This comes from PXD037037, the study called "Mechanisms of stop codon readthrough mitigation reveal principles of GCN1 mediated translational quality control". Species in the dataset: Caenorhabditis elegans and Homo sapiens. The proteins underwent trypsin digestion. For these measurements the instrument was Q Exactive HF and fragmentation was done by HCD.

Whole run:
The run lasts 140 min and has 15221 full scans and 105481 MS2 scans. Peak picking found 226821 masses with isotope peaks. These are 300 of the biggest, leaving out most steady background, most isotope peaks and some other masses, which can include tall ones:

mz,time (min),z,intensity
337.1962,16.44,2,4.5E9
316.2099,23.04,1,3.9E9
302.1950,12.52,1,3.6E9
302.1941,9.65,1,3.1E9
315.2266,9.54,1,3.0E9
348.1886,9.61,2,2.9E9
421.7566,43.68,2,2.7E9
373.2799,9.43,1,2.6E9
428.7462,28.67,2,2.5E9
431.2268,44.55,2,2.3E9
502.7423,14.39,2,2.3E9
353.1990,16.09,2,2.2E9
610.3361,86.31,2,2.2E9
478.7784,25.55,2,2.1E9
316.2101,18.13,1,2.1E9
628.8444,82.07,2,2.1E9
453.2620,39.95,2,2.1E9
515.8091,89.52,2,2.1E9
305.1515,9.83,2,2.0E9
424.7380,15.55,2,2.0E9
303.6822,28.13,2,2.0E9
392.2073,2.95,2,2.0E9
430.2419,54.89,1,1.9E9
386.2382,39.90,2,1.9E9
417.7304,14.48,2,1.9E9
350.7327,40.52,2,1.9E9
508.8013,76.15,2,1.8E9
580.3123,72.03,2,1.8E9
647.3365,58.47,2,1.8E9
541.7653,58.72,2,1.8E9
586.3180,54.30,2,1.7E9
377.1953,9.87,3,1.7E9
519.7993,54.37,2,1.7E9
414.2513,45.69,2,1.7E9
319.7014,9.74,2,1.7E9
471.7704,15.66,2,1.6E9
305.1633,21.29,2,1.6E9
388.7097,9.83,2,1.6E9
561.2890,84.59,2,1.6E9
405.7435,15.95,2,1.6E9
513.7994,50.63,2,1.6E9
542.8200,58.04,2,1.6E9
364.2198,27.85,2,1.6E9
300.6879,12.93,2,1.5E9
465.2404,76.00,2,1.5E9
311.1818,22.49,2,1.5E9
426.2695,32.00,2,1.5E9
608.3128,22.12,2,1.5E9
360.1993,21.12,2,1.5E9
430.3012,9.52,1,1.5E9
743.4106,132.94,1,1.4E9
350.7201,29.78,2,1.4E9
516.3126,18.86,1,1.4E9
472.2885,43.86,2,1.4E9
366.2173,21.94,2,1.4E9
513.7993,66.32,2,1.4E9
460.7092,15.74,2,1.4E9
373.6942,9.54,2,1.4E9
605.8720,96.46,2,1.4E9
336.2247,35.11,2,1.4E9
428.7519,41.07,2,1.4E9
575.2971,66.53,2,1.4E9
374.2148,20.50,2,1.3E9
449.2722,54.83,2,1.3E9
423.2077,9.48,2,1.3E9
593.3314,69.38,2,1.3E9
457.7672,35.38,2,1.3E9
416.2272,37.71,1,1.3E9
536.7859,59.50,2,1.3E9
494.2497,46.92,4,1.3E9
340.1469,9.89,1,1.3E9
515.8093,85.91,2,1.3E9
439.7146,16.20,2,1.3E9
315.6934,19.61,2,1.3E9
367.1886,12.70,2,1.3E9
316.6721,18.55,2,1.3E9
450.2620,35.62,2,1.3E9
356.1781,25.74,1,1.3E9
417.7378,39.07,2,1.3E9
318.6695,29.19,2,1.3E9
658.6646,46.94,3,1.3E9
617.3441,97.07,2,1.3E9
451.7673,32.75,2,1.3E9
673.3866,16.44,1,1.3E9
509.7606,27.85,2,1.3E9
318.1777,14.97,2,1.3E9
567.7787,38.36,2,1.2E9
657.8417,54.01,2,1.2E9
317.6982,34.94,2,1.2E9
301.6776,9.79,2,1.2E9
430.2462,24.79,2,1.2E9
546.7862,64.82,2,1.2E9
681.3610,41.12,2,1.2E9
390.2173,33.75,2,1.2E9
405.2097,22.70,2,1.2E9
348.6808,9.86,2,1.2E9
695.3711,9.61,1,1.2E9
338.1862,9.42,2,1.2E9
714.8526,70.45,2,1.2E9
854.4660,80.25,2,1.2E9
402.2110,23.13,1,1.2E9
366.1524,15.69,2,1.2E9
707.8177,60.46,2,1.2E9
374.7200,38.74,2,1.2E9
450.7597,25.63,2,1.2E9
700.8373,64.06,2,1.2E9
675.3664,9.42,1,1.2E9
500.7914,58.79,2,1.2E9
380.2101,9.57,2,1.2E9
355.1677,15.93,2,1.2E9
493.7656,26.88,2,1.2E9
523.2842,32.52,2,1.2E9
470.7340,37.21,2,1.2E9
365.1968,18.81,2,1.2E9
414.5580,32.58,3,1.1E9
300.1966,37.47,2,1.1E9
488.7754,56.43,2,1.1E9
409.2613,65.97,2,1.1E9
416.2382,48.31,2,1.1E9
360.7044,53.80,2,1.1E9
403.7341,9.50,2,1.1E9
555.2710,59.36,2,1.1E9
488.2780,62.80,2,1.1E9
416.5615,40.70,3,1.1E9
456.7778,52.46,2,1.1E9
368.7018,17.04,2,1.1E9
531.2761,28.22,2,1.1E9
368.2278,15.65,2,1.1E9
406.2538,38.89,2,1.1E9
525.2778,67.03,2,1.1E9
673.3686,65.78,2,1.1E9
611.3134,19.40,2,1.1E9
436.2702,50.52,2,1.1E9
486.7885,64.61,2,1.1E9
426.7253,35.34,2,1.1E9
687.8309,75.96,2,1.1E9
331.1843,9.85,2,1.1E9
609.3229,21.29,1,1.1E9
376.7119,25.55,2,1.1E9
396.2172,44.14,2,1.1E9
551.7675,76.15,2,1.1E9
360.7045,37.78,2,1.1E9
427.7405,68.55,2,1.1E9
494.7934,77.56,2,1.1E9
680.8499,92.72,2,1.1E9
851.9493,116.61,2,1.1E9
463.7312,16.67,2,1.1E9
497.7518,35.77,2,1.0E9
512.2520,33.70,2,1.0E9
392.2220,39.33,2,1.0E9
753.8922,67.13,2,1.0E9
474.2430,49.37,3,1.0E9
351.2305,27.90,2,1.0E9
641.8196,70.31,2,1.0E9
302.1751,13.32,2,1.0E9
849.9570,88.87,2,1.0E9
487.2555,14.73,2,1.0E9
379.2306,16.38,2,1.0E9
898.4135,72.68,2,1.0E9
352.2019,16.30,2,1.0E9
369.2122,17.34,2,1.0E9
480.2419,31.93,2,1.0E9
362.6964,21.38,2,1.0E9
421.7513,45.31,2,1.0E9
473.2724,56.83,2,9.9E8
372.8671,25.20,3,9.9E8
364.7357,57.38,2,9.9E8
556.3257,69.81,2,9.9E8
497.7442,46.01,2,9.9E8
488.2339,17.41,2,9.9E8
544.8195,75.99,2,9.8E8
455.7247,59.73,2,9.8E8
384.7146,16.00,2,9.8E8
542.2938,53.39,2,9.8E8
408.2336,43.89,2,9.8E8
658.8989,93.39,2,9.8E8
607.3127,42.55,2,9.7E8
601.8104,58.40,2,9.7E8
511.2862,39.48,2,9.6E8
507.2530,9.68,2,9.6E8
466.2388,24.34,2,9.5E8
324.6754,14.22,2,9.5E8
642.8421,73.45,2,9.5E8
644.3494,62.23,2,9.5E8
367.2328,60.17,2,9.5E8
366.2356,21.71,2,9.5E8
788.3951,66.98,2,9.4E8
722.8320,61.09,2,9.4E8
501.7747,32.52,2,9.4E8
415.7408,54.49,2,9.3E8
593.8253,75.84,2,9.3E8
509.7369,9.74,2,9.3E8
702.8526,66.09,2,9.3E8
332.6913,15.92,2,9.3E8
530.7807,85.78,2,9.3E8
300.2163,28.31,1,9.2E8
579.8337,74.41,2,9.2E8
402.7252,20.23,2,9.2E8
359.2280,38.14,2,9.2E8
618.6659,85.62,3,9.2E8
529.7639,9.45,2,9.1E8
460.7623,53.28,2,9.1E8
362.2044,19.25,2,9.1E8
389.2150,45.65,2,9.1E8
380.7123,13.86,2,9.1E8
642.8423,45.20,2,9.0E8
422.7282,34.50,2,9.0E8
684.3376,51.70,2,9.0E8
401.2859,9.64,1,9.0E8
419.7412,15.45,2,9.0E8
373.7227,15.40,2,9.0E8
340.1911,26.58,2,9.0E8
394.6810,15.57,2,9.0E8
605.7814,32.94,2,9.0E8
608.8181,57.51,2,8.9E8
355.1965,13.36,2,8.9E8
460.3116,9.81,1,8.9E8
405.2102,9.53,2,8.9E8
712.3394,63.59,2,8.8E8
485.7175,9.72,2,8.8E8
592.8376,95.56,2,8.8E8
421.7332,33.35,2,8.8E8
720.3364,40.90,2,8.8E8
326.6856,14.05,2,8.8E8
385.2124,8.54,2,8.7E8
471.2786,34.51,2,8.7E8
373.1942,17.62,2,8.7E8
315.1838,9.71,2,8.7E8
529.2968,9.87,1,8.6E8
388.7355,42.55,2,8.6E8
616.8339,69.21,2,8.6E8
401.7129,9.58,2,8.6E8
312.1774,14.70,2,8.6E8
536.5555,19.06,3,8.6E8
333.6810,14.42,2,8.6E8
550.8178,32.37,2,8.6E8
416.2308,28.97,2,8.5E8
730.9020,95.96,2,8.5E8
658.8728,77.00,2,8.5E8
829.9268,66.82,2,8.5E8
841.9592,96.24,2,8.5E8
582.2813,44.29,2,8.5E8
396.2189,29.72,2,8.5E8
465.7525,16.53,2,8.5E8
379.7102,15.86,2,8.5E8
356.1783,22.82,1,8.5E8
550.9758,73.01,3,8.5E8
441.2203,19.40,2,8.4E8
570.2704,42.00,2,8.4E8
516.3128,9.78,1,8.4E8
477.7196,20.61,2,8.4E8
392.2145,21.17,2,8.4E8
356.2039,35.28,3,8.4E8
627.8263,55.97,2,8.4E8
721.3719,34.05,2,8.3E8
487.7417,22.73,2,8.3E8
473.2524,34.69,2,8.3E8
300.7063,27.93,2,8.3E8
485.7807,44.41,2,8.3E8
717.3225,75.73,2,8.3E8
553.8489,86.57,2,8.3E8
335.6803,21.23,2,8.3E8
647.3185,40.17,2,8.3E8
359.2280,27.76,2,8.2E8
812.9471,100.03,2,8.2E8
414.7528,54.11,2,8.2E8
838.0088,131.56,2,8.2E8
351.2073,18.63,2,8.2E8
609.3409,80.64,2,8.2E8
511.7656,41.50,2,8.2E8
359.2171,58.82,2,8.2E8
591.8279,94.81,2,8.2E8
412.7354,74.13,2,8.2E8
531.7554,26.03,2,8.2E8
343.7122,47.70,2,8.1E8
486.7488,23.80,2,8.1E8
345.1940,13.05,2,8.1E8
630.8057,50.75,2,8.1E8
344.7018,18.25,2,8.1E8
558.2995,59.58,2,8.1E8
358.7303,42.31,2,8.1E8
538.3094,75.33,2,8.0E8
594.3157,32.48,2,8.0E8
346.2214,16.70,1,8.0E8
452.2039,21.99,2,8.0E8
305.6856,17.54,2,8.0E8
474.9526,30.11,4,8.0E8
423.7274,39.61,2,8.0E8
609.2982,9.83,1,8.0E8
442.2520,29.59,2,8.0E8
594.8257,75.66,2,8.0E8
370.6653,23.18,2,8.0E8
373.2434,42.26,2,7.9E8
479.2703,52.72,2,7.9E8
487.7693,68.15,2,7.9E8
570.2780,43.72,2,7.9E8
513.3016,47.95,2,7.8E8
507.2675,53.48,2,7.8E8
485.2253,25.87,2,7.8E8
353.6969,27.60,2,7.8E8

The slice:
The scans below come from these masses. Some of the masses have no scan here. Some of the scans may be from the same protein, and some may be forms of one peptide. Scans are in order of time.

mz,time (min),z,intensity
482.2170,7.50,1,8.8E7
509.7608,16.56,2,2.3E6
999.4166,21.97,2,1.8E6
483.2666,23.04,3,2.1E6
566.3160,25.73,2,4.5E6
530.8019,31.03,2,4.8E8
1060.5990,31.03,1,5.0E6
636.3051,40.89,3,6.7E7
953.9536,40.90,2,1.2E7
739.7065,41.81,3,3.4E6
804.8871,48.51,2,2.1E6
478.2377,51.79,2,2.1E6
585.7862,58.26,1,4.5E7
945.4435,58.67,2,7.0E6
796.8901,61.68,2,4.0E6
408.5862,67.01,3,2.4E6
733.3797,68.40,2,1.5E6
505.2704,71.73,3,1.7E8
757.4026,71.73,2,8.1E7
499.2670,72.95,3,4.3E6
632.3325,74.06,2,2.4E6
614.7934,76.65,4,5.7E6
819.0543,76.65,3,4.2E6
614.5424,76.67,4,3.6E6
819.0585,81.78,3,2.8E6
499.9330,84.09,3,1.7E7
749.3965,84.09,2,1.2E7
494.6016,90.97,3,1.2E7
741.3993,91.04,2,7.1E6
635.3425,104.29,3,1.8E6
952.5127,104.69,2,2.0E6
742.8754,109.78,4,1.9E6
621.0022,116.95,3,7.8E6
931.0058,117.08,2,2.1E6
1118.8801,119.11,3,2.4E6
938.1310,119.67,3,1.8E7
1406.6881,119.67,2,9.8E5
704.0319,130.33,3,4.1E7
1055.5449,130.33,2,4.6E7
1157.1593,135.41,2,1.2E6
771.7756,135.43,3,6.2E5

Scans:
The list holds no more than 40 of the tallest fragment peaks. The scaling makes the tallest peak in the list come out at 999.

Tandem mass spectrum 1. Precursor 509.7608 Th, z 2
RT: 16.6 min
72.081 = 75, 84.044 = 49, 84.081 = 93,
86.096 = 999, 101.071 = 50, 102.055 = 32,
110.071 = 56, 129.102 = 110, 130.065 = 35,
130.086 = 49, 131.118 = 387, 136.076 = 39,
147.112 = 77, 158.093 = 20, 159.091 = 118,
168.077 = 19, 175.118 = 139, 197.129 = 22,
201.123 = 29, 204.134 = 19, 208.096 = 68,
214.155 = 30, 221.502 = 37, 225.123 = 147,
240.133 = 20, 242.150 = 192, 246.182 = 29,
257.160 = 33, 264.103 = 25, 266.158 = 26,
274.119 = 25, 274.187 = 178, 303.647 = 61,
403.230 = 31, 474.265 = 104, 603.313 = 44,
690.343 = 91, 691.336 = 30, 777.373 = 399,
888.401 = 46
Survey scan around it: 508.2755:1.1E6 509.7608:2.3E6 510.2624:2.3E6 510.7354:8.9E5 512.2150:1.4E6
Peptide call: LQSSEAEVR
Match probability: 99%
Fragment matches:
86.096	immonium L/I
777.373	y7
242.150	b2
274.187	y2
225.123	b2-NH3
175.118	y1
474.265	y4
690.343	y6
72.081	immonium V
101.071	immonium Q
84.044	immonium E-H2O
888.401	y8-NH3
603.313	y5
257.160	y2-NH3
102.055	immonium E
403.230	y3
214.155	a2
158.093	y1-NH3

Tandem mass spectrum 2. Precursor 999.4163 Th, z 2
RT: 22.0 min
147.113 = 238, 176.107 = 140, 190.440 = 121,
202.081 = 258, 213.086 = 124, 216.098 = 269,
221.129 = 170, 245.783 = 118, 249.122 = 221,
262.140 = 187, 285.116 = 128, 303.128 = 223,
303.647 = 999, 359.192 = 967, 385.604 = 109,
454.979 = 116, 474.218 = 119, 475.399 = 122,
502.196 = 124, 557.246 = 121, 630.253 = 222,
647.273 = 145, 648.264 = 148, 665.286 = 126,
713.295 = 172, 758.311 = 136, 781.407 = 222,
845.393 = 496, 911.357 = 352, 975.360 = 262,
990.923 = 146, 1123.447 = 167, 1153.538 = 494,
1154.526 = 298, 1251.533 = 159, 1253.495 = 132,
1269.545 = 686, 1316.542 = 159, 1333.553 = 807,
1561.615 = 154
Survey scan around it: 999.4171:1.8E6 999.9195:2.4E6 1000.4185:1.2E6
Peptide call: FTNSNTPNSYNHM(ox)DPDK
Match probability: 90%
Fragment matches:
359.192	y3
1333.553	y11
1269.545	y11-CH4SO
147.113	y1
303.128	internal TNS
249.122	b2
262.140	y2
713.295	internal PNSYNH
221.129	a2
648.264	b6-NH3
647.273	b6-H2O
758.311	y6
285.116	internal TNS-H2O
665.286	b6
474.218	y4

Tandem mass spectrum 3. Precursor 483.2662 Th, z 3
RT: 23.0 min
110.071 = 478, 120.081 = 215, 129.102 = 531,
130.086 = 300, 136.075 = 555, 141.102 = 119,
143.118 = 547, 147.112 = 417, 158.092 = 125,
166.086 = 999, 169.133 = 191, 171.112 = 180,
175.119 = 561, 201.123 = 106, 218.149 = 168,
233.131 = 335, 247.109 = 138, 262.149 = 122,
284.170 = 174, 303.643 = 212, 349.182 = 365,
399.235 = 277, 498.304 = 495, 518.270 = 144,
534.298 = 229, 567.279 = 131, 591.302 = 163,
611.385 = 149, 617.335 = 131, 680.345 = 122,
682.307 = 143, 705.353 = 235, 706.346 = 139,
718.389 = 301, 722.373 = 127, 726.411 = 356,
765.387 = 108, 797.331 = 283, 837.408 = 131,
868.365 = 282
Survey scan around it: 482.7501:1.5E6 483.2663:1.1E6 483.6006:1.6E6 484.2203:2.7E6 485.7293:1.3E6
Peptide call: RLEVLDSTK(cam)SSR
Match probability: 90%
Fragment matches:
175.119	y1
498.304	b4
349.182	y3
726.411	b6
399.235	b3
705.353	y6-NH3
534.298	y4
611.385	b5
837.408	y7
617.335	y5-H2O
722.373	y6
158.092	y1-NH3
262.149	y2

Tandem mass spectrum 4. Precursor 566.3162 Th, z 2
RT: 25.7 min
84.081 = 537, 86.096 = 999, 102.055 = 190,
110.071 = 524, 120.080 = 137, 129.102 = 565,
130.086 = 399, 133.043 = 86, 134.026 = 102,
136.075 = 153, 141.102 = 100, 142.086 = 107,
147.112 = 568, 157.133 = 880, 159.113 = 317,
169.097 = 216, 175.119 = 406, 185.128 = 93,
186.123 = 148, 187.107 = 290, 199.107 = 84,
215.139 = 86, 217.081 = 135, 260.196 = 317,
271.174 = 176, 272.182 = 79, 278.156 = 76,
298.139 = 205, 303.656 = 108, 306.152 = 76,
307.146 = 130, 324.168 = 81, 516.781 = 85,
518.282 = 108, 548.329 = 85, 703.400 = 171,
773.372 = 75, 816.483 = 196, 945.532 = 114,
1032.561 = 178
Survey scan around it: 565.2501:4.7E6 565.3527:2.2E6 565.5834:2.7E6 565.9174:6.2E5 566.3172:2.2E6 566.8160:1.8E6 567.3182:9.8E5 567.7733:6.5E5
Peptide call: QIDLSTVDLK
Match probability: 35%
Alternatives: ALSEEKDVLK, probability 15%
The fragments do not clearly separate these candidates.
Fragment matches (top candidate):
86.096	immonium L/I
147.112	y1
129.102	y1-H2O
84.081	immonium K-NH3
130.086	y1-NH3
260.196	y2

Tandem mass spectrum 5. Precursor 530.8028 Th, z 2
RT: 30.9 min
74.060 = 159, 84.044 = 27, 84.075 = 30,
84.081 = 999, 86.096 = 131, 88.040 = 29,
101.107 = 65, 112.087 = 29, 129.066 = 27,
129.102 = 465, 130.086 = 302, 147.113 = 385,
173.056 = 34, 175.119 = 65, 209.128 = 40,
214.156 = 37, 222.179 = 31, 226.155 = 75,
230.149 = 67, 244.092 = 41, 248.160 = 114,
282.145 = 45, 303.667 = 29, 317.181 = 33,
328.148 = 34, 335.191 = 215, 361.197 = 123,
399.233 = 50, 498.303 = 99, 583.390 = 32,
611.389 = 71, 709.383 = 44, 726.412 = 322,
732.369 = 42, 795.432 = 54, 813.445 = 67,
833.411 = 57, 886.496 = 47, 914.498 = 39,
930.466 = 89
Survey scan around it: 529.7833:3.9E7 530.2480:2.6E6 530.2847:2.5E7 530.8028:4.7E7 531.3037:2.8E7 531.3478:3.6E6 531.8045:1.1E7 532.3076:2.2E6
Relative to scan 3, this peptide measures about 387.19 Da lighter. Shared peaks include scan 3's b3, b4, b5 and b6. Moved by the same mass: that scan's y4 to 147.113 (y1 here), y6 to 335.191 (y3 here).
Peptide call: RLEVLDSTK
Match probability: 99%
Fragment matches:
84.081	immonium K-NH3
129.102	y1-H2O
147.113	y1
726.412	b6
130.086	y1-NH3
335.191	y3
74.060	immonium T
86.096	immonium L/I
248.160	y2
498.303	b4
611.389	b5
813.445	b7
230.149	y2-H2O
101.107	immonium K
795.432	b7-H2O
399.233	b3
886.496	a8
709.383	b6-NH3
914.498	b8
317.181	y3-H2O
583.390	a5
88.040	immonium D
112.087	immonium R-NH3
84.044	immonium E-H2O

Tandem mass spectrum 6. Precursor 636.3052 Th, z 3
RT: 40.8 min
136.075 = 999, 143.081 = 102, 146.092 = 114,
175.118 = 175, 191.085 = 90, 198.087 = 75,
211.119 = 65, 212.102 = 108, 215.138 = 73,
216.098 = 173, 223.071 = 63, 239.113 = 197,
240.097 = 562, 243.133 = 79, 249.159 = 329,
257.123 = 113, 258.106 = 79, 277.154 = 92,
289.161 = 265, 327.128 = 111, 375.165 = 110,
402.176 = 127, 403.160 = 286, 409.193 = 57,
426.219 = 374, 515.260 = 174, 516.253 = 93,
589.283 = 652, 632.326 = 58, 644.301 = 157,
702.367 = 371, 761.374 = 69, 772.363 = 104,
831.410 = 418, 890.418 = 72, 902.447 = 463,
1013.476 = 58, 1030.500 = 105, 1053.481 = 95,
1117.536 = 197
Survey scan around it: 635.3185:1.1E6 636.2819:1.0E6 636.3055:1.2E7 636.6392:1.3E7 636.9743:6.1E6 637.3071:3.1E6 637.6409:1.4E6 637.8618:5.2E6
Peptide call: QQYIEQSQAEIYHNR
Match probability: 99%
Fragment matches:
136.075	immonium Y
589.283	y4
240.097	b2-NH3
902.447	y7
831.410	y6
426.219	y3
702.367	y5
249.159	internal YI-CO
403.160	b3-NH3
289.161	y2
1117.536	y9
239.113	b2-H2O
175.118	y1
515.260	b4-H2O
216.098	internal QS
644.301	b5-H2O
402.176	b3-H2O
257.123	b2
1030.500	y8
772.363	b6-H2O
277.154	internal YI
243.133	internal IE
258.106	internal EQ
198.087	internal QS-H2O
215.138	internal IE-CO
1013.476	y8-NH3
409.193	y3-NH3

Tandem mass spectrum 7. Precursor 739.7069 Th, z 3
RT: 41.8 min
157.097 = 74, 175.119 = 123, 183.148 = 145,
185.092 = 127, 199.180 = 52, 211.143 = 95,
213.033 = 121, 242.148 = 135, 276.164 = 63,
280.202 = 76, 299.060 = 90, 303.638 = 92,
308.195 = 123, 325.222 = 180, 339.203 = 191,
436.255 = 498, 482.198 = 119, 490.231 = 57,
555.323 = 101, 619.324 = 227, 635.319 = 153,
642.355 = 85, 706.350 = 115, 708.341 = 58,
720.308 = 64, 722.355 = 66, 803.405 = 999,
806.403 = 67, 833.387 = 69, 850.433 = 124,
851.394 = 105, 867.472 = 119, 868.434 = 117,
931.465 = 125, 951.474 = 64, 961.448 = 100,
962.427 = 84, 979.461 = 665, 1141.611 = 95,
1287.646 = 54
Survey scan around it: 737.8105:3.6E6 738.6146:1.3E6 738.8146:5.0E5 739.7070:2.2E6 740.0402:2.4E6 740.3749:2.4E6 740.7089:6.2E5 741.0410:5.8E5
Peptide call: LQQQHSEQPPLQPSPVM(ox)TR
Match probability: 99%
Fragment matches:
803.405	y7
979.461	b8
436.255	internal QPPL
619.324	y5
339.203	internal PLQ
635.319	b5
183.148	internal PL-CO
242.148	b2
185.092	internal PS
931.465	y8
175.119	y1
308.195	internal PPL
482.198	internal QHSE
706.350	y6
851.394	b7
555.323	y5-CH4SO
961.448	b8-H2O
211.143	internal PL
1141.611	y10
642.355	y6-CH4SO
962.427	b8-NH3
157.097	internal PS-CO
833.387	b7-H2O
722.355	b6
276.164	y2
490.231	b8++

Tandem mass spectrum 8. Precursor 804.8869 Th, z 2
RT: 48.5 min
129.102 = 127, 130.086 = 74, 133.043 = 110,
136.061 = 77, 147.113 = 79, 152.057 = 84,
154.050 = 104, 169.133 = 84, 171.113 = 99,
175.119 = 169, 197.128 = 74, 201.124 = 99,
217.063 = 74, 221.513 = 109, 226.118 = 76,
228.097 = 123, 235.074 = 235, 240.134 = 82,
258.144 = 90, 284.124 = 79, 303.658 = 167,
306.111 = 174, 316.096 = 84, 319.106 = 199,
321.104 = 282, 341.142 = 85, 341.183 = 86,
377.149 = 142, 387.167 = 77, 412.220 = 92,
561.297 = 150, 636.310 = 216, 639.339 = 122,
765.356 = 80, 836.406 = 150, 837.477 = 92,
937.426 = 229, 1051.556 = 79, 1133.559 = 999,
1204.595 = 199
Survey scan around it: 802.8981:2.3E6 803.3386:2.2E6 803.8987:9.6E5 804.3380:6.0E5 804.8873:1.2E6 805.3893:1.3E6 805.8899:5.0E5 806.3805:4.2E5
Peptide call: VASM(ox)APVTAEGFQER
Match probability: 99%
Fragment matches:
1133.559	y10
235.074	internal SM(ox)
636.310	y5
1204.595	y11
306.111	internal ASM(ox)
175.119	y1
377.149	internal ASM(ox)A
201.124	internal VT
171.113	b2
412.220	b5-CH4SO
258.144	b3
341.183	b4-CH4SO
169.133	internal PV-CO
240.134	b3-H2O
765.356	y6
387.167	b4-H2O
217.063	internal SM(ox)-H2O
197.128	internal PV

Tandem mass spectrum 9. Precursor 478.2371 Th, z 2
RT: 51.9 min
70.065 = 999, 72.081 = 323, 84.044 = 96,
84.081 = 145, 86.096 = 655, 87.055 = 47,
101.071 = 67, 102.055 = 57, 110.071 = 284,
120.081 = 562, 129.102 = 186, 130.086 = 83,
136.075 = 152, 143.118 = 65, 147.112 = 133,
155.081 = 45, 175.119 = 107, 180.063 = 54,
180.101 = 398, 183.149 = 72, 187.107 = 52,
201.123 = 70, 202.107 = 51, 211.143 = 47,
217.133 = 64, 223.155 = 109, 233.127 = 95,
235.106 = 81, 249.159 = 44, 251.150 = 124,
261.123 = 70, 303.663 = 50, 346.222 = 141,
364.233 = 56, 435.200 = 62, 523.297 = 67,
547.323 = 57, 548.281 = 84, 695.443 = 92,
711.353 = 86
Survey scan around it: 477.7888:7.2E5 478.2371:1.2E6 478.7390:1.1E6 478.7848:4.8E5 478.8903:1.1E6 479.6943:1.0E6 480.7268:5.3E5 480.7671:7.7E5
Peptide call: FPYLC(cam)QK
Match probability: 98%
Fragment matches:
70.065	immonium P
86.096	immonium L/I
120.081	immonium F
129.102	y1-H2O
136.075	immonium Y
84.081	immonium K-NH3
147.112	y1
84.044	immonium Q-NH3
233.127	internal PY-CO
711.353	y5
548.281	y4
130.086	y1-NH3
261.123	internal PY
101.071	immonium Q
217.133	a2
435.200	y3

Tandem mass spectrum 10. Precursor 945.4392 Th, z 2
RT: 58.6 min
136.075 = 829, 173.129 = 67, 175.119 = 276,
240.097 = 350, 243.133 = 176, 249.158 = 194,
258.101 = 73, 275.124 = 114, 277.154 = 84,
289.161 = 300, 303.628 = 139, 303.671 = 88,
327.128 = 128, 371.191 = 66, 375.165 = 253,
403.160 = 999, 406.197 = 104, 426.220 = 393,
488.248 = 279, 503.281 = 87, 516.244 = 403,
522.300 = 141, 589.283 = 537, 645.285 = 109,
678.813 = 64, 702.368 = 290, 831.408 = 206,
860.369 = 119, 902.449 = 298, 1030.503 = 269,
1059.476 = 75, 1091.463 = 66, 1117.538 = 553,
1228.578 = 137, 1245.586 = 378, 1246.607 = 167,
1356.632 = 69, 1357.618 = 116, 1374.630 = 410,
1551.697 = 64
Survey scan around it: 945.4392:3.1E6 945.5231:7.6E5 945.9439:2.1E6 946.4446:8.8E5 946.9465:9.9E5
Against scan 6, the neutral mass is about 17.03 Da lighter. The peaks in common include that scan's y2, y3, y4, y5, y6, y7, y8 and y9. Moved by the same mass: that scan's b2 to 240.097.
Peptide call: (pyro)-QQYIEQSQAEIYHNR
Match probability: 99%
Fragment matches:
403.160	b3
136.075	immonium Y
1117.538	y9
589.283	y4
1374.630	y11
516.244	b4
426.220	y3
1245.586	y10
240.097	b2
289.161	y2
902.449	y7
702.368	y5
488.248	a4
175.119	y1
1030.503	y8
375.165	a3
831.408	y6
249.158	internal YI-CO
243.133	internal IE
1228.578	y10-NH3
860.369	b7
1357.618	y11-NH3
645.285	b5
406.197	internal YIE
277.154	internal YI
1059.476	b9
1356.632	y11-H2O
371.191	internal IEQ
678.813	y11-H2O++

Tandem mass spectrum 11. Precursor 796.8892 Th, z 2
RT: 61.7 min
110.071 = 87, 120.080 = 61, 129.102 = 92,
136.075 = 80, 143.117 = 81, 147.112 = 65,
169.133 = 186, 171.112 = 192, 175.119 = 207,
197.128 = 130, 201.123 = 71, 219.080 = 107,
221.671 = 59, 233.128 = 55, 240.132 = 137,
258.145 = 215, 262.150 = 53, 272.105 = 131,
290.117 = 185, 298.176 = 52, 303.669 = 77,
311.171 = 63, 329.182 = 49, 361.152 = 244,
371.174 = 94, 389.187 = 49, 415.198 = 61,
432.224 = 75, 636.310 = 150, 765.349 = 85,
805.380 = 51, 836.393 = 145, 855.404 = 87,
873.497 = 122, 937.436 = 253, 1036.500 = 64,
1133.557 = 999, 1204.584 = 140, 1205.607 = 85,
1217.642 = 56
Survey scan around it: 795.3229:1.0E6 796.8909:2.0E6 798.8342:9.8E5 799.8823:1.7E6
Relative to scan 8, the neutral mass is about 16.00 Da lighter. Recurring here: that scan's b2, b3, y1, y5, y6, y10 and y11.
Peptide call: VASMAPVTAEGFQER
Match probability: 99%
Fragment matches:
1133.557	y10
937.436	y8
361.152	internal ASMA
258.145	b3
175.119	y1
171.112	b2
169.133	internal PV-CO
290.117	internal ASM
636.310	y5
836.393	y7
1204.584	y11
240.132	b3-H2O
272.105	internal ASM-H2O
197.128	internal PV
219.080	internal SM
371.174	b4-H2O
765.349	y6
143.117	a2
432.224	y3
201.123	internal VT
1036.500	y9
415.198	y3-NH3
120.080	immonium F
298.176	internal PVT
389.187	b4

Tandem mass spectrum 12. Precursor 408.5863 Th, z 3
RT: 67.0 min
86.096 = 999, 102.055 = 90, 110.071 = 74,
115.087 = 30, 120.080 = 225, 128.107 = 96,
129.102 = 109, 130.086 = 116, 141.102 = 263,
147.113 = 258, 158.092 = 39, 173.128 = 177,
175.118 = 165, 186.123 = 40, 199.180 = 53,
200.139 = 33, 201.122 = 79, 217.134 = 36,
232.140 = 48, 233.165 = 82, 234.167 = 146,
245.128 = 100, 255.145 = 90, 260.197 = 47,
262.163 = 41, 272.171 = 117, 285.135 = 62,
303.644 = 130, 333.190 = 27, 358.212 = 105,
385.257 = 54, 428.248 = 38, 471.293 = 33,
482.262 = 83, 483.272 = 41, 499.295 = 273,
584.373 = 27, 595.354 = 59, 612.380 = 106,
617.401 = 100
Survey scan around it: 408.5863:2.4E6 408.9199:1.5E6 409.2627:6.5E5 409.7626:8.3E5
Peptide call: K(cam)IEALLNLPR
Match probability: 55%
Alternatives: (cam)-KIEALLNLPR, probability 15%
Too few site-determining ions to place the modification firmly.
Fragment matches (top candidate):
86.096	immonium L/I
499.295	b4
141.102	b2-H2O++
175.118	y1
272.171	y2
612.380	b5
102.055	immonium E
255.145	y2-NH3
482.262	b4-NH3
595.354	b5-NH3
385.257	y3
158.092	y1-NH3
428.248	b3
471.293	a4
584.373	a5

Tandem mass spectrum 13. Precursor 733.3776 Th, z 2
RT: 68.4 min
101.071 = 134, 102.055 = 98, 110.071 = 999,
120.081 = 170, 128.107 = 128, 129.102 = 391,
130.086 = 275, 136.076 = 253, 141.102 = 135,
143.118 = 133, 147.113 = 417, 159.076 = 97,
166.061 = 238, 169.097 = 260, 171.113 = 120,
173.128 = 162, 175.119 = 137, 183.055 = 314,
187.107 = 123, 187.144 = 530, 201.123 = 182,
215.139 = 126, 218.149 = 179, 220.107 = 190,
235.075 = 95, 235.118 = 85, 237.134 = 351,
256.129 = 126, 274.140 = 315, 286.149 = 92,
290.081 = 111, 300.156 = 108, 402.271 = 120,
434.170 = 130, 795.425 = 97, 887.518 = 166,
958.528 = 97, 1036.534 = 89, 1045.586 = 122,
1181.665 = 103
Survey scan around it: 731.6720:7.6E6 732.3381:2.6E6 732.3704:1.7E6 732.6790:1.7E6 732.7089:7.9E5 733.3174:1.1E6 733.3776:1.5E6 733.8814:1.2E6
Peptide call: VSSM(ox)SASADVLALAK
Match probability: 99%
Fragment matches:
147.113	y1
129.102	y1-H2O
274.140	b3
130.086	y1-NH3
169.097	b2-H2O
201.123	y2-NH3
218.149	y2
887.518	y9
256.129	b3-H2O
187.107	b2
1045.586	y11
402.271	y4

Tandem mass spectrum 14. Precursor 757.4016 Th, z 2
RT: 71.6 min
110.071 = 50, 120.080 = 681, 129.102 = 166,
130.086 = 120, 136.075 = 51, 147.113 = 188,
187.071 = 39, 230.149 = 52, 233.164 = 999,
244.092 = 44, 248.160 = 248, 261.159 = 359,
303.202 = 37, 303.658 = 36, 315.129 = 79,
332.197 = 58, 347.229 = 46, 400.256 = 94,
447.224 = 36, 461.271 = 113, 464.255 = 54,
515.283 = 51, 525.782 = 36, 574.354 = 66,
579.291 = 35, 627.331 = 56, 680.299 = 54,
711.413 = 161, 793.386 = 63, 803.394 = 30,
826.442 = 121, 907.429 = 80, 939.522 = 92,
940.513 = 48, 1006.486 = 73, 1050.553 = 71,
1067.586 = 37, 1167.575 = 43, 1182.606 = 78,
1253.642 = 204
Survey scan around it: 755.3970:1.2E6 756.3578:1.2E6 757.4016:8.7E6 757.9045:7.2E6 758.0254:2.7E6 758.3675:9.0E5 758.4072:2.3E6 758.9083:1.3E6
Peptide call: FIADQLDHLNVTK
Match probability: 99%
Fragment matches:
233.164	a2
120.080	immonium F
261.159	b2
248.160	y2
1253.642	y11
147.113	y1
129.102	y1-H2O
711.413	y6
826.442	y7
130.086	y1-NH3
461.271	y4
939.522	y8
315.129	internal ADQ
1182.606	y10
1050.553	y9-NH3
574.354	y5
332.197	b3
627.331	y11++
230.149	y2-H2O
110.071	immonium H
347.229	y3
244.092	internal DQ
1167.575	b10
187.071	internal AD
1067.586	y9
525.782	y9-NH3++
447.224	b4
803.394	b7

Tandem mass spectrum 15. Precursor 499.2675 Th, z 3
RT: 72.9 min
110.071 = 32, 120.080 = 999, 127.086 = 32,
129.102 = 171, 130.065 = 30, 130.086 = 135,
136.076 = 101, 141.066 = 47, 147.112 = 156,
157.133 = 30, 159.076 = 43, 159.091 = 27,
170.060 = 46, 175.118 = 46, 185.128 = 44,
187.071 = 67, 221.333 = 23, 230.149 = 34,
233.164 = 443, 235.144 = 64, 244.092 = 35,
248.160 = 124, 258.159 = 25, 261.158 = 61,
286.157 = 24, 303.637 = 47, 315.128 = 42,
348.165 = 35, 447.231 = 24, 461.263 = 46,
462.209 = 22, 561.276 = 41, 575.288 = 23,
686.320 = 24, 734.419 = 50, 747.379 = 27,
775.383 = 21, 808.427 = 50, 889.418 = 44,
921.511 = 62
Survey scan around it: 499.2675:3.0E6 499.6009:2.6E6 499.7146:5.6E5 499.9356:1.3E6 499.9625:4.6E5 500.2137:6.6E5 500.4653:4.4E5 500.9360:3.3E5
Relative to scan 14, the neutral mass is about 18.01 Da lighter. The peaks in common include that scan's b2, y1 and y2. Moved by the same mass: scan 14's y7 to 808.427, y8 to 921.511.
Peptide call: FIADQLD(-h2o)HLNVTK
Match probability: 85%
Fragment matches:
120.080	immonium F
233.164	a2
129.102	y1-H2O
147.112	y1
130.086	y1-NH3
248.160	y2
187.071	internal AD
921.511	y8
261.158	b2
808.427	y7
185.128	internal IA
159.076	internal AD-CO
315.128	internal ADQ
348.165	internal LD(-h2o)H
244.092	internal DQ
230.149	y2-H2O
110.071	immonium H
157.133	internal IA-CO
462.209	internal D(-h2o)HLN

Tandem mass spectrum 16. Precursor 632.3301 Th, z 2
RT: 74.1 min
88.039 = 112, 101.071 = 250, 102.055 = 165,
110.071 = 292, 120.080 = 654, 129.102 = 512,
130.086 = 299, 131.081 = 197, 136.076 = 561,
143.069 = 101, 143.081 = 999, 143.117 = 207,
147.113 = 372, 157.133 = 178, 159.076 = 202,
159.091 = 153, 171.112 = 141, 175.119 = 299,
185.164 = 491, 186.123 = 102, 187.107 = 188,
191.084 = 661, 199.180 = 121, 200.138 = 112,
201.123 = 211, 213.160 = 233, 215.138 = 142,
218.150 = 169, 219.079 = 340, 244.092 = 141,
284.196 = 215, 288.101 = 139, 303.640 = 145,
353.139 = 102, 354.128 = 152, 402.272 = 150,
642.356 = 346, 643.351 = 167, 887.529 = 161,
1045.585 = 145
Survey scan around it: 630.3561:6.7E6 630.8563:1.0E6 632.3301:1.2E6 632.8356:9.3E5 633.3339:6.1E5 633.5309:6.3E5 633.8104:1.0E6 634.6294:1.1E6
Against scan 13, this peptide measures about 202.10 Da lighter. The peaks in common include scan 13's y1, y2, y4, y9 and y11.
Peptide call: SMSASADVLALAK
Match probability: 85%
Fragment matches:
191.084	a2
129.102	y1-H2O
147.113	y1
219.079	b2
130.086	y1-NH3
284.196	internal VLA
201.123	y2-NH3
218.150	y2
887.529	y9
402.272	y4
1045.585	y11
288.101	b3-H2O
200.138	y2-H2O
88.039	immonium D

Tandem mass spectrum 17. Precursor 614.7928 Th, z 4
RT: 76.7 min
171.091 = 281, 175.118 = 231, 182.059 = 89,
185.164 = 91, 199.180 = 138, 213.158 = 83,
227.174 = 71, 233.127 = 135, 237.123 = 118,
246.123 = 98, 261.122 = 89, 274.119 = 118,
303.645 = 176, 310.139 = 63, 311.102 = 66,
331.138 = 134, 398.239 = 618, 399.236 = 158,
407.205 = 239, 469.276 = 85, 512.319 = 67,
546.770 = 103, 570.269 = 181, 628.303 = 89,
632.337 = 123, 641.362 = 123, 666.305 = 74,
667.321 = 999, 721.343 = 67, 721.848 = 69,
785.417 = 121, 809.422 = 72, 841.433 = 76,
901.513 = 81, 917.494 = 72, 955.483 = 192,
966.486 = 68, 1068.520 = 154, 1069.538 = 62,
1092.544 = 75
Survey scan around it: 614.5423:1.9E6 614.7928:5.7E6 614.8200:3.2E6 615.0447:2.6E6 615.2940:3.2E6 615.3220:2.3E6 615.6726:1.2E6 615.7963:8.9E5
Peptide call: RLEIEAENHYWLSM(ox)PYMTR selected as M+1
Match probability: 99%
Fragment matches:
667.321	y5
407.205	y3
175.118	y1
955.483	b8
570.269	y4
399.236	b3
233.127	internal PY-CO
641.362	b5
546.770	b9++
261.122	internal PY
628.303	b10++
841.433	b7
1092.544	b9
721.848	b11++ iso1
512.319	b4
721.343	b11++

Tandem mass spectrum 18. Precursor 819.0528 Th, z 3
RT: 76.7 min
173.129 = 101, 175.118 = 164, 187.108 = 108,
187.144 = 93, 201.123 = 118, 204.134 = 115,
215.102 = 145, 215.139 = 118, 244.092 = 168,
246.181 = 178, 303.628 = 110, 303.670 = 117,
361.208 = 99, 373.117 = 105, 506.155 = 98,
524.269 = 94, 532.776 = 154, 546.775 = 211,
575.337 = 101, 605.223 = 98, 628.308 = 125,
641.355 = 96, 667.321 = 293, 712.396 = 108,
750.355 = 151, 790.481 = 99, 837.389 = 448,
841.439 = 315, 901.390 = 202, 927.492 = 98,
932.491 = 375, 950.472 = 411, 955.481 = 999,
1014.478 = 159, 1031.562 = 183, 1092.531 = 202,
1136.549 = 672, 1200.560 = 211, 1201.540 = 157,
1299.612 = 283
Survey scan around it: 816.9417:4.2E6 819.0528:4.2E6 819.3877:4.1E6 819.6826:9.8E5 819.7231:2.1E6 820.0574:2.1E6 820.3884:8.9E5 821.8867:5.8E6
Peptide call: RLEIEAENHYWLSM(ox)PYMTR
Match probability: 98%
Fragment matches:
955.481	b8
1136.549	y9-CH4SO
837.389	y7-CH4SO
950.472	y8-CH4SO
841.439	b7
667.321	y5
1299.612	y10-CH4SO
546.775	b9++
1200.560	y9
1092.531	b9
901.390	y7
175.118	y1
1014.478	y8
750.355	y6-CH4SO
628.308	b10++
712.396	b6
927.492	a8
641.355	b5

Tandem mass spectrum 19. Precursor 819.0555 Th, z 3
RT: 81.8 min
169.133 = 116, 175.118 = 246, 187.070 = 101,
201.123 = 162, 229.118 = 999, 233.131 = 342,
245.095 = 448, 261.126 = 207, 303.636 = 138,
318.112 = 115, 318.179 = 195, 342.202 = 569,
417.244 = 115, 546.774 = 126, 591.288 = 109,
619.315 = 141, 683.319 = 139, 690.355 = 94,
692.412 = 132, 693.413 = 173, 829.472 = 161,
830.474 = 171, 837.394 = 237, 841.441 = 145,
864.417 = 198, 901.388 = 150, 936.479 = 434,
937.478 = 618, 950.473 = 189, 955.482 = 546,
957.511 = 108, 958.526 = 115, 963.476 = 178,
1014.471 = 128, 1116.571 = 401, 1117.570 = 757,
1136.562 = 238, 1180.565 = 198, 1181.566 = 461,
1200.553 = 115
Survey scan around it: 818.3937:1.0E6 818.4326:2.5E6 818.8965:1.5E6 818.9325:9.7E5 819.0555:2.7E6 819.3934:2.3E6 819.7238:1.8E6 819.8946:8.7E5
The same precursor as scan 18, but 5 min later. A modification may sit on another residue here, which would move the fragments between the two sites. Recurring here: scan 18's b7, b8, b9++, y1, y7, y8 and y9.
Peptide call: RLEIEAENHYWLSMPYM(ox)TR
Match probability: 85%
Fragment matches:
937.478	b8-H2O
955.482	b8
175.118	y1
837.394	y7-CH4SO
950.473	y8-CH4SO
901.388	y7
841.441	b7
619.315	y5-CH4SO
683.319	y5
1014.471	y8
546.774	b9++
1200.553	y9

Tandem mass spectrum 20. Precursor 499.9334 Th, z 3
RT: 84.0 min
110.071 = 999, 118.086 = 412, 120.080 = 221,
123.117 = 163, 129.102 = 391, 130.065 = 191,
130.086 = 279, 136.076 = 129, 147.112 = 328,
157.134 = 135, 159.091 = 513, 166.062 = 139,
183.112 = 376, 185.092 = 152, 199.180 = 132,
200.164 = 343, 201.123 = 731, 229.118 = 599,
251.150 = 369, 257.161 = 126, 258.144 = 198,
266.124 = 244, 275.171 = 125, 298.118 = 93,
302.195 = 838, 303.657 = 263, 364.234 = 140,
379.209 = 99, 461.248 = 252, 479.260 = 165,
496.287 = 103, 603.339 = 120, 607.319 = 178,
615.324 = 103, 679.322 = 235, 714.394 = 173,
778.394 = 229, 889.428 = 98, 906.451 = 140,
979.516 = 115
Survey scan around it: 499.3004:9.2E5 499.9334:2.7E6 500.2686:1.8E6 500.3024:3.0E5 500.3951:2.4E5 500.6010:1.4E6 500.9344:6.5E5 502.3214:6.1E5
Peptide call: LDILHQVAM(ox)WQK
Match probability: 99%
Fragment matches:
110.071	immonium H
201.123	a2
229.118	b2
159.091	immonium W
129.102	y1-H2O
251.150	internal LH
147.112	y1
130.086	y1-NH3
461.248	y3
266.124	internal HQ
679.322	y5
778.394	y6
258.144	y2-NH3
714.394	y6-CH4SO
479.260	internal DILH
906.451	y7
364.234	internal ILH
257.161	y2-H2O
275.171	y2
615.324	y5-CH4SO
379.209	internal LHQ
889.428	y7-NH3

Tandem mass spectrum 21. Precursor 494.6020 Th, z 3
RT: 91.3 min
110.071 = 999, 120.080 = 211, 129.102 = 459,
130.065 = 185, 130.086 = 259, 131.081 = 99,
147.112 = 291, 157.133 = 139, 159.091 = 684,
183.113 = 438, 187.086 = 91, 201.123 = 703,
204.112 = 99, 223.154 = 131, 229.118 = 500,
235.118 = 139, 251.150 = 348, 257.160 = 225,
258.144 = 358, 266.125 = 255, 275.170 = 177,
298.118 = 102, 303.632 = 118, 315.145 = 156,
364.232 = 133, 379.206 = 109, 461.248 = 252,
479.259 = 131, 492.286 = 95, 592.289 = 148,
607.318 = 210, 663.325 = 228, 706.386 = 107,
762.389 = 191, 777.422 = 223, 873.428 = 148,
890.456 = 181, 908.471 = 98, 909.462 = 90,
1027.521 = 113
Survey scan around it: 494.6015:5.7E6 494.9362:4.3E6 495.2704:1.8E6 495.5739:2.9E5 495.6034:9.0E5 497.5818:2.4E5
Against scan 20, this peptide measures about 15.99 Da lighter. Shared peaks include that scan's b2, y1, y2 and y3. Shifted by that mass: scan 20's y5 to 663.325, y6 to 762.389, y7 to 890.456.
Peptide call: LDILHQVAMWQK
Match probability: 99%
Fragment matches:
110.071	immonium H
201.123	a2
159.091	immonium W
229.118	b2
129.102	y1-H2O
258.144	y2-NH3
251.150	internal LH
147.112	y1
130.086	y1-NH3
266.125	internal HQ
461.248	y3
663.325	y5
257.160	y2-H2O
762.389	y6
890.456	y7
275.170	y2
315.145	internal WQ
592.289	y4
873.428	y7-NH3
364.232	internal ILH
223.154	internal LH-CO
479.259	internal DILH
1027.521	y8
379.206	internal LHQ

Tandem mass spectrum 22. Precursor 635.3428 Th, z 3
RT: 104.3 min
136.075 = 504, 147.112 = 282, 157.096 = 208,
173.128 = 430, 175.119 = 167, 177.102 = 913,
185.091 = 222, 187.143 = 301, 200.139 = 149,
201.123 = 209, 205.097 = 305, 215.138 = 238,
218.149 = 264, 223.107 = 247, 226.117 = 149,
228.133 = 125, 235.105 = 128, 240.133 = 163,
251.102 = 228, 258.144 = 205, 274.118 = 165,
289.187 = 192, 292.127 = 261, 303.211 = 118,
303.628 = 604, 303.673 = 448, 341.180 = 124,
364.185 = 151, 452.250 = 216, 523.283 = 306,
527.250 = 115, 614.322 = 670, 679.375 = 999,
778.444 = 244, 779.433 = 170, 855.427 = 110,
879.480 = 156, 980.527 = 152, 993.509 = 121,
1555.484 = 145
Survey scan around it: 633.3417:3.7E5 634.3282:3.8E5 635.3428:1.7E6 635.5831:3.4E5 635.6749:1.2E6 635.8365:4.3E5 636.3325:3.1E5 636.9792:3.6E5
Peptide call: GFSYLVTGVTTVGVAYAAK
Match probability: 99%
Fragment matches:
679.375	y7
177.102	a2
136.075	immonium Y
523.283	y5
205.097	b2
147.112	y1
218.149	y2
292.127	b3
223.107	internal SY-CO
778.444	y8
251.102	internal SY
452.250	y4
201.123	y2-NH3
157.096	internal GV
258.144	internal VTG
289.187	y3
274.118	b3-H2O
240.133	internal VTG-H2O
879.480	y9
980.527	y10
364.185	internal SYL
200.139	y2-H2O
235.105	internal FS
228.133	internal GVA

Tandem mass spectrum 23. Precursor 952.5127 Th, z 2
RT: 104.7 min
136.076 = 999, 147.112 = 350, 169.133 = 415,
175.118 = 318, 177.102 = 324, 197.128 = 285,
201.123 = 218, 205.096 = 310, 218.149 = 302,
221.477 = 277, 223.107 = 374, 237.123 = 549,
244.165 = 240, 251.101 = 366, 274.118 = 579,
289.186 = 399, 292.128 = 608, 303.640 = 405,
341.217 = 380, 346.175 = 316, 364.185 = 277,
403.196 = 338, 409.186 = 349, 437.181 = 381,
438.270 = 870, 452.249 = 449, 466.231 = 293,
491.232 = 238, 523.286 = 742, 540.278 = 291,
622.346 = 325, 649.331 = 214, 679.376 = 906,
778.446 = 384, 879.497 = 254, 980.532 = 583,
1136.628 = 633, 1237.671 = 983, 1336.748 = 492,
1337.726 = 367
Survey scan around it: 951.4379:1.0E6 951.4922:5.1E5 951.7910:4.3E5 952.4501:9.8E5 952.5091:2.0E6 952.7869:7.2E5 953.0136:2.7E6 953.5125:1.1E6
Same neutral mass as scan 22, in a different charge state and at about the same time. The peaks in common include that scan's y2, y3, y4, y5, y7, y8, y9 and y10.
Peptide call: GFSYLVTGVTTVGVAYAAK
Match probability: 99%
Fragment matches:
136.076	immonium Y
1237.671	y13
679.376	y7
523.286	y5
1136.628	y12
292.128	b3
980.532	y10
274.118	b3-H2O
1336.748	y14
452.249	y4
289.186	y3
778.446	y8
437.181	b4-H2O
223.107	internal SY-CO
251.101	internal SY
147.112	y1
177.102	a2
346.175	internal SYL-H2O
205.096	b2
218.149	y2
364.185	internal SYL
879.497	y9
201.123	y2-NH3
649.331	b6-H2O

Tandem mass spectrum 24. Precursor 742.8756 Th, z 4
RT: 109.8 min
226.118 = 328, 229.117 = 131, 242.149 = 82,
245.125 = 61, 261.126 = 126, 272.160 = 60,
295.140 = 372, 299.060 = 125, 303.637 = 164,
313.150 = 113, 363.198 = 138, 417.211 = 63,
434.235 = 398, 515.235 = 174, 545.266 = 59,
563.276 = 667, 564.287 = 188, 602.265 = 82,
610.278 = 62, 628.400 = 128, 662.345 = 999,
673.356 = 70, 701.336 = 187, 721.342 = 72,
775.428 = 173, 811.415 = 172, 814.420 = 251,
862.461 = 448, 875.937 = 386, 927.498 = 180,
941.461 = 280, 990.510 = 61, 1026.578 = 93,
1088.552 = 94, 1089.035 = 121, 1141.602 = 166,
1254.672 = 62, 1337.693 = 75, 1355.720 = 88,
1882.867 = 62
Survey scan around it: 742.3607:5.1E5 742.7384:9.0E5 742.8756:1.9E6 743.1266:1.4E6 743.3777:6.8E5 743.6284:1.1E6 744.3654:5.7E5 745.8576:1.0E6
Peptide call: RWGDSVLLVDLTHEEMPQSIVEATSR
Match probability: 99%
Fragment matches:
662.345	y6
563.276	y5
862.461	y8
434.235	y4
875.937	b15++
295.140	internal PQS-H2O
226.118	internal PQ
941.461	b16++
814.420	b7
701.336	b6
927.498	b8
515.235	b4
775.428	y7
811.415	b14++
1141.602	b10
363.198	y3
229.117	internal DL
313.150	internal PQS
1026.578	b9
1355.720	b12
602.265	b5
417.211	y4-NH3
1254.672	b11
245.125	y2-NH3
990.510	y9
545.266	y5-H2O

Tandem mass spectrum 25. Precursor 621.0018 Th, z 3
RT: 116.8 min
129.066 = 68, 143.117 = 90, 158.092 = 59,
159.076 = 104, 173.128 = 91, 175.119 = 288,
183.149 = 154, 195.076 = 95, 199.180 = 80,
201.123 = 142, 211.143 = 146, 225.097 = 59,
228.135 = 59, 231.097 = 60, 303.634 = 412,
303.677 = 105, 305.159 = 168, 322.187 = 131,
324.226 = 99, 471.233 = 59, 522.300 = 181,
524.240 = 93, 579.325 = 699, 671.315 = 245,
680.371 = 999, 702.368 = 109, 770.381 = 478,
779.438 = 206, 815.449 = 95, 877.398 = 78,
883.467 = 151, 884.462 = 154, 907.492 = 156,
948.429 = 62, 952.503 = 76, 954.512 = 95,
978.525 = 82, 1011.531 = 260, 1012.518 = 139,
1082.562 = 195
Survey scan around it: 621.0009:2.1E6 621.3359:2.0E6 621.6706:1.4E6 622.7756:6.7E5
Peptide call: DALSHFVIAGAVTGSLFR
Match probability: 99%
Fragment matches:
680.371	y6
579.325	y5
770.381	b7
175.119	y1
1011.531	b10
671.315	b6
779.438	y7
1082.562	b11
522.300	y4
305.159	y2-NH3
907.492	y9
883.467	b8
201.123	internal LS
322.187	y2
159.076	a2
954.512	b9
524.240	b5
173.128	internal LS-CO
978.525	y10
129.066	internal AG
228.135	internal GAV
471.233	internal SHFV
158.092	y1-NH3
225.097	internal SH

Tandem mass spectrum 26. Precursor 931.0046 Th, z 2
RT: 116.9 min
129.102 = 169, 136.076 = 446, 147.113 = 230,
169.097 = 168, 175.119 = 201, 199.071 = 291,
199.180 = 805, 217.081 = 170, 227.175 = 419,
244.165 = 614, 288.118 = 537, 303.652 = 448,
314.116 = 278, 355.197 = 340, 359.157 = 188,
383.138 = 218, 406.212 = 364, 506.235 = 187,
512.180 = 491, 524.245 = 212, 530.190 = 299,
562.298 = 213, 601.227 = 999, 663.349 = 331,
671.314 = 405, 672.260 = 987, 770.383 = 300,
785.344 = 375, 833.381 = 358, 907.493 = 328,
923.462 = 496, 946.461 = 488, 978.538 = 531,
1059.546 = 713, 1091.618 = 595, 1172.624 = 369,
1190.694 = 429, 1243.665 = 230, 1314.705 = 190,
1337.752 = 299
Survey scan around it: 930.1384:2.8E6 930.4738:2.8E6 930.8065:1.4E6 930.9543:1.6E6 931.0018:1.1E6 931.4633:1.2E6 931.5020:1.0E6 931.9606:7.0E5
Same neutral mass as scan 25, in a different charge state and at about the same time. Recurring here: scan 25's b5, b6, b7, y1, y9 and y10.
Peptide call: DALSHFVIAGAVTGSLFR
Match probability: 90%
Fragment matches:
1091.618	y11
978.538	y10
1190.694	y12
671.314	b6
663.349	y6-NH3
907.493	y9
770.383	b7
1337.752	y13
562.298	y5-NH3
524.245	b5
175.119	y1
506.235	b5-H2O

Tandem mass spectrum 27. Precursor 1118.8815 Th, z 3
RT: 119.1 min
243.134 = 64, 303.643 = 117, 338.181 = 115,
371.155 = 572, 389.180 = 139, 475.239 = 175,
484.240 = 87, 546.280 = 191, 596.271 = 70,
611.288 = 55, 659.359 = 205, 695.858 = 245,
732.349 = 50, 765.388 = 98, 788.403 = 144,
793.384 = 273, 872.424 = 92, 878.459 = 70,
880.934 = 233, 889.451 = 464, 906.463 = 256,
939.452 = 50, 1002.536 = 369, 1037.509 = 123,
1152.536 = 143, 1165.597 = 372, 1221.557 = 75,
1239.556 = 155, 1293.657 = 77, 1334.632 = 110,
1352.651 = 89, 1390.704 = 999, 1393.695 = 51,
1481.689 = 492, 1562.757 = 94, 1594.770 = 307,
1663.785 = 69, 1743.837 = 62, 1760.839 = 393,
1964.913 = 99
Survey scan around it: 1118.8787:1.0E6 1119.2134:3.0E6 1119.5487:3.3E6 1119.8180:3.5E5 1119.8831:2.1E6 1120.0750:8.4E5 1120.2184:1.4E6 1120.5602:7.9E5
Peptide call: LAQDDLHIMDSLELPTGDPQYLTELAHYR
Match probability: 99%
Fragment matches:
1390.704	y11
371.155	internal PTGD
1481.689	b13
889.451	y7
1760.839	y15
1165.597	y9
1002.536	y8
1594.770	b14
793.384	b7
906.463	b8
695.858	y11++
880.934	y15++
659.359	y5
546.280	y4
475.239	y3
1239.556	b11
788.403	y6
1152.536	b10
389.180	internal PQY
1037.509	b9
338.181	y2
1334.632	b12-H2O
1964.913	b18
765.388	a7
1562.757	y13
872.424	y7-NH3
1352.651	b12
1293.657	y10
1221.557	b11-H2O
1663.785	y14
243.134	internal LE
1743.837	y15-NH3
611.288	b11-H2O++
732.349	b13-H2O++

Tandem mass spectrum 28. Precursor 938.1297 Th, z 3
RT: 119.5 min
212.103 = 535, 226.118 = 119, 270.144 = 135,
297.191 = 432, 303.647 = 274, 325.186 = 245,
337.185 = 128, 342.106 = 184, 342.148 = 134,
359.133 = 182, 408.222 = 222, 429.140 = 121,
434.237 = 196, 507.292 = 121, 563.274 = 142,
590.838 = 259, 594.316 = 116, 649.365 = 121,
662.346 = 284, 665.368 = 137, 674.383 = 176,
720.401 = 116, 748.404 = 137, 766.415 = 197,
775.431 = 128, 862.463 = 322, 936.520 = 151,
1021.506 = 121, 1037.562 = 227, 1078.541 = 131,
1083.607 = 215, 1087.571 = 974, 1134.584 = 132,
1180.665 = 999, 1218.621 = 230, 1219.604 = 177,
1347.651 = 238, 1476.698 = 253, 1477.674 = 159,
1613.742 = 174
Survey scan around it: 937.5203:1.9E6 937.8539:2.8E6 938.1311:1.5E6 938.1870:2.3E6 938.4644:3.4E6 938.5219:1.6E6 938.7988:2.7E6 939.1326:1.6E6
Relative to scan 24, this peptide measures about 156.11 Da lighter. Recurring here: scan 24's y4, y5, y6, y7 and y8. Shifted by that mass: scan 24's b4 to 359.133 (b3 here).
Peptide call: WGDSVLLVDLTHEEMPQSIVEATSR
Match probability: 99%
Fragment matches:
1087.571	y10
862.463	y8
662.346	y6
1476.698	y13
1347.651	y12
1218.621	y11
434.237	y4
359.133	b3
1613.742	y14
563.274	y5
1134.584	y20++
775.431	y7
1021.506	y18++

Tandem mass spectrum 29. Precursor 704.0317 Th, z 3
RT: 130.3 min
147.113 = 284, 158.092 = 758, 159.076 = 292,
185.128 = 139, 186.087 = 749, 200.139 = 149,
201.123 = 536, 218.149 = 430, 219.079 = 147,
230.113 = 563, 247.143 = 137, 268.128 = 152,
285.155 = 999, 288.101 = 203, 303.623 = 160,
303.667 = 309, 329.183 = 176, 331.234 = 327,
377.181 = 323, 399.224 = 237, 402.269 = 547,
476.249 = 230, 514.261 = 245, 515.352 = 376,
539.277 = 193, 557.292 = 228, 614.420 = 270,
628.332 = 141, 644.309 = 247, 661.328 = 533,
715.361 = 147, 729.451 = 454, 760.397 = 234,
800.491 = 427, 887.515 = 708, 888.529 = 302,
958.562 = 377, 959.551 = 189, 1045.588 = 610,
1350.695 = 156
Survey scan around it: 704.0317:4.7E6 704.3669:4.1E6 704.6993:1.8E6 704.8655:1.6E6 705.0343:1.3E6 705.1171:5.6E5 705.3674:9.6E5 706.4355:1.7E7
Relative to scan 16, this peptide measures about 846.43 Da heavier. Shared peaks include that scan's y1, y2, y4, y9 and y11.
Peptide call: NAVTQFVSSMSASADVLALAK
Match probability: 99%
Fragment matches:
285.155	b3
158.092	a2
186.087	b2
887.515	y9
1045.588	y11
230.113	internal TQ
402.269	y4
201.123	y2-NH3
661.328	b6
729.451	y7
218.149	y2
800.491	y8
958.562	y10
515.352	y5
331.234	y3
377.181	internal TQF
159.076	internal SA
147.113	y1
614.420	y6
644.309	b6-NH3
514.261	b5
399.224	internal ADVL
760.397	b7
476.249	internal VTQF
329.183	internal VTQ
1350.695	y14
268.128	b3-NH3
200.139	y2-H2O
219.079	internal SM
185.128	internal LA
247.143	internal FV

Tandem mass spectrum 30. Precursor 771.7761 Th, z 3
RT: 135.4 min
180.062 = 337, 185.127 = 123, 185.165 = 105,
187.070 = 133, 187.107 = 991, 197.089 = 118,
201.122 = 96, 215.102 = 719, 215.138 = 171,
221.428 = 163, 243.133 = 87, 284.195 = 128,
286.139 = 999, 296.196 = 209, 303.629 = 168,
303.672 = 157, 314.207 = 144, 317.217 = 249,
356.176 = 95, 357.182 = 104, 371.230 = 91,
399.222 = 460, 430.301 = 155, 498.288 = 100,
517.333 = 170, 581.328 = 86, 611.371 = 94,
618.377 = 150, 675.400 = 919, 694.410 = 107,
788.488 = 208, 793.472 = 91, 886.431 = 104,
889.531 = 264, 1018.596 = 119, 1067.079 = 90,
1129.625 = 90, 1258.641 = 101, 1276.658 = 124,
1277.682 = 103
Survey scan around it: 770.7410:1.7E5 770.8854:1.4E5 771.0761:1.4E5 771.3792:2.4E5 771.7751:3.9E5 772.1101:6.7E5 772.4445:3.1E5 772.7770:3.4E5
Peptide call: DVALVLTVLLEEETLGTSLGLK
Match probability: 99%
Fragment matches:
286.139	b3
187.107	a2
675.400	y7
215.102	b2
399.222	b4
889.531	y9
317.217	y3
296.196	internal VLT-H2O
788.488	y8
215.138	internal LT
517.333	y5
430.301	y4
618.377	y6
314.207	internal VLT
284.195	internal VAL
1276.658	y12
185.127	internal AL
197.089	b2-H2O
694.410	b7-H2O
1258.641	y12-H2O
498.288	b5
201.122	internal TV
611.371	b6
371.230	a4
793.472	b8-H2O
243.133	internal LE

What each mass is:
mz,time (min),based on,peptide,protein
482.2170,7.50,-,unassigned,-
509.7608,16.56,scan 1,LQSSEAEVR,RRBP1
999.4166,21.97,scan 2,FTNSNTPNSYNHM(ox)DPDK,TOR1AIP1
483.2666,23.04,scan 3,RLEVLDSTK(cam)SSR,UQCRFS1 (or a close relative)
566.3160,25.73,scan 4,QIDLSTVDLK (only a guess),"MANF, if the peptide is right"
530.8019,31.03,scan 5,RLEVLDSTK,UQCRFS1 (or a close relative)
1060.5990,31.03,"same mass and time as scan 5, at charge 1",RLEVLDSTK,UQCRFS1 (or a close relative)
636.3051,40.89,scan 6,QQYIEQSQAEIYHNR,TIMMDC1
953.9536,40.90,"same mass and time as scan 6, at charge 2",QQYIEQSQAEIYHNR,TIMMDC1
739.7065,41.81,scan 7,LQQQHSEQPPLQPSPVM(ox)TR,TOR1AIP1
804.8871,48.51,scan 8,VASM(ox)APVTAEGFQER,ZNF622
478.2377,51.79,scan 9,FPYLC(cam)QK,SLC6A15 (or a close relative)
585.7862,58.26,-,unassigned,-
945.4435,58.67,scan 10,(pyro)-QQYIEQSQAEIYHNR,TIMMDC1
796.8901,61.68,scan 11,VASMAPVTAEGFQER,ZNF622
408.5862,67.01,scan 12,K(cam)IEALLNLPR (uncertain),"TIMMDC1, if the peptide is right"
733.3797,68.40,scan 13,VSSM(ox)SASADVLALAK,UQCRFS1 (or a close relative)
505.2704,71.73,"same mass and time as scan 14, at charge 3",FIADQLDHLNVTK,MRPL57
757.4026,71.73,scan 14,FIADQLDHLNVTK,MRPL57
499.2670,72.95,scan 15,FIADQLD(-h2o)HLNVTK,MRPL57
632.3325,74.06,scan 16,SMSASADVLALAK,UQCRFS1 (or a close relative)
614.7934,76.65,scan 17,RLEIEAENHYWLSM(ox)PYMTR selected as M+1,MRPL57
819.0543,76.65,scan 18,RLEIEAENHYWLSM(ox)PYMTR,MRPL57
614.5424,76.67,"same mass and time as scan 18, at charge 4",RLEIEAENHYWLSM(ox)PYMTR,MRPL57
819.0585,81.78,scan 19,RLEIEAENHYWLSMPYM(ox)TR,MRPL57
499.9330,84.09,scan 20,LDILHQVAM(ox)WQK,MRPL4
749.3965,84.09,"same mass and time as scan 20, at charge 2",LDILHQVAM(ox)WQK,MRPL4
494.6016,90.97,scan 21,LDILHQVAMWQK,MRPL4
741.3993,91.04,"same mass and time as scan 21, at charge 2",LDILHQVAMWQK,MRPL4
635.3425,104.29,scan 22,GFSYLVTGVTTVGVAYAAK,UQCRFS1 (or a close relative)
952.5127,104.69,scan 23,GFSYLVTGVTTVGVAYAAK,UQCRFS1 (or a close relative)
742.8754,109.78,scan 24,RWGDSVLLVDLTHEEMPQSIVEATSR,MRPL4
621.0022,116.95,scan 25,DALSHFVIAGAVTGSLFR,TIMMDC1
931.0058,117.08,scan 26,DALSHFVIAGAVTGSLFR,TIMMDC1
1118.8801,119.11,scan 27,LAQDDLHIMDSLELPTGDPQYLTELAHYR,MRPL4
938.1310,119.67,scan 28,WGDSVLLVDLTHEEMPQSIVEATSR,MRPL4
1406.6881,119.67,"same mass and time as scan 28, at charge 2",WGDSVLLVDLTHEEMPQSIVEATSR,MRPL4
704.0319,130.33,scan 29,NAVTQFVSSMSASADVLALAK,UQCRFS1 (or a close relative)
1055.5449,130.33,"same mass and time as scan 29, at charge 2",NAVTQFVSSMSASADVLALAK,UQCRFS1 (or a close relative)
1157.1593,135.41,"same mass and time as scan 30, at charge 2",DVALVLTVLLEEETLGTSLGLK,TOR1AIP1
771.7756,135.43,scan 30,DVALVLTVLLEEETLGTSLGLK,TOR1AIP1

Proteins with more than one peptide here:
- Scans 2, 7 and 30: 3 peptides of Torsin-1A-interacting protein 1 (TOR1AIP1, Q5JTV8, Homo sapiens). These scans cover residues 130-148, 505-526 and 540-556 of its 583 residues.
- Scans 3, 5, 13, 16, 22, 23 and 29: 6 peptides of Cytochrome b-c1 complex subunit Rieske, mitochondrial (UQCRFS1, P47985, Homo sapiens). These scans cover residues 93-104 and 112-151 of its 274 residues. Each could also come from a close relative.
- Scans 6, 10, 25 and 26: 2 peptides of Complex I assembly factor TIMMDC1, mitochondrial (TIMMDC1, Q9NPL8, Homo sapiens). These scans cover residues 102-116 and 163-180 of its 285 residues. Scan 12 may belong here too.
- Scans 14, 15, 17, 18 and 19: 2 peptides of Large ribosomal subunit protein mL63 (MRPL57, Q9BQC6, Homo sapiens). These scans cover residues 38-56 and 87-99 of its 102 residues.
- Scans 20, 21, 24, 27 and 28: 4 peptides of Large ribosomal subunit protein uL4m (MRPL4, Q9BYD3, Homo sapiens). These scans cover residues 93-104 and 182-236 of its 311 residues.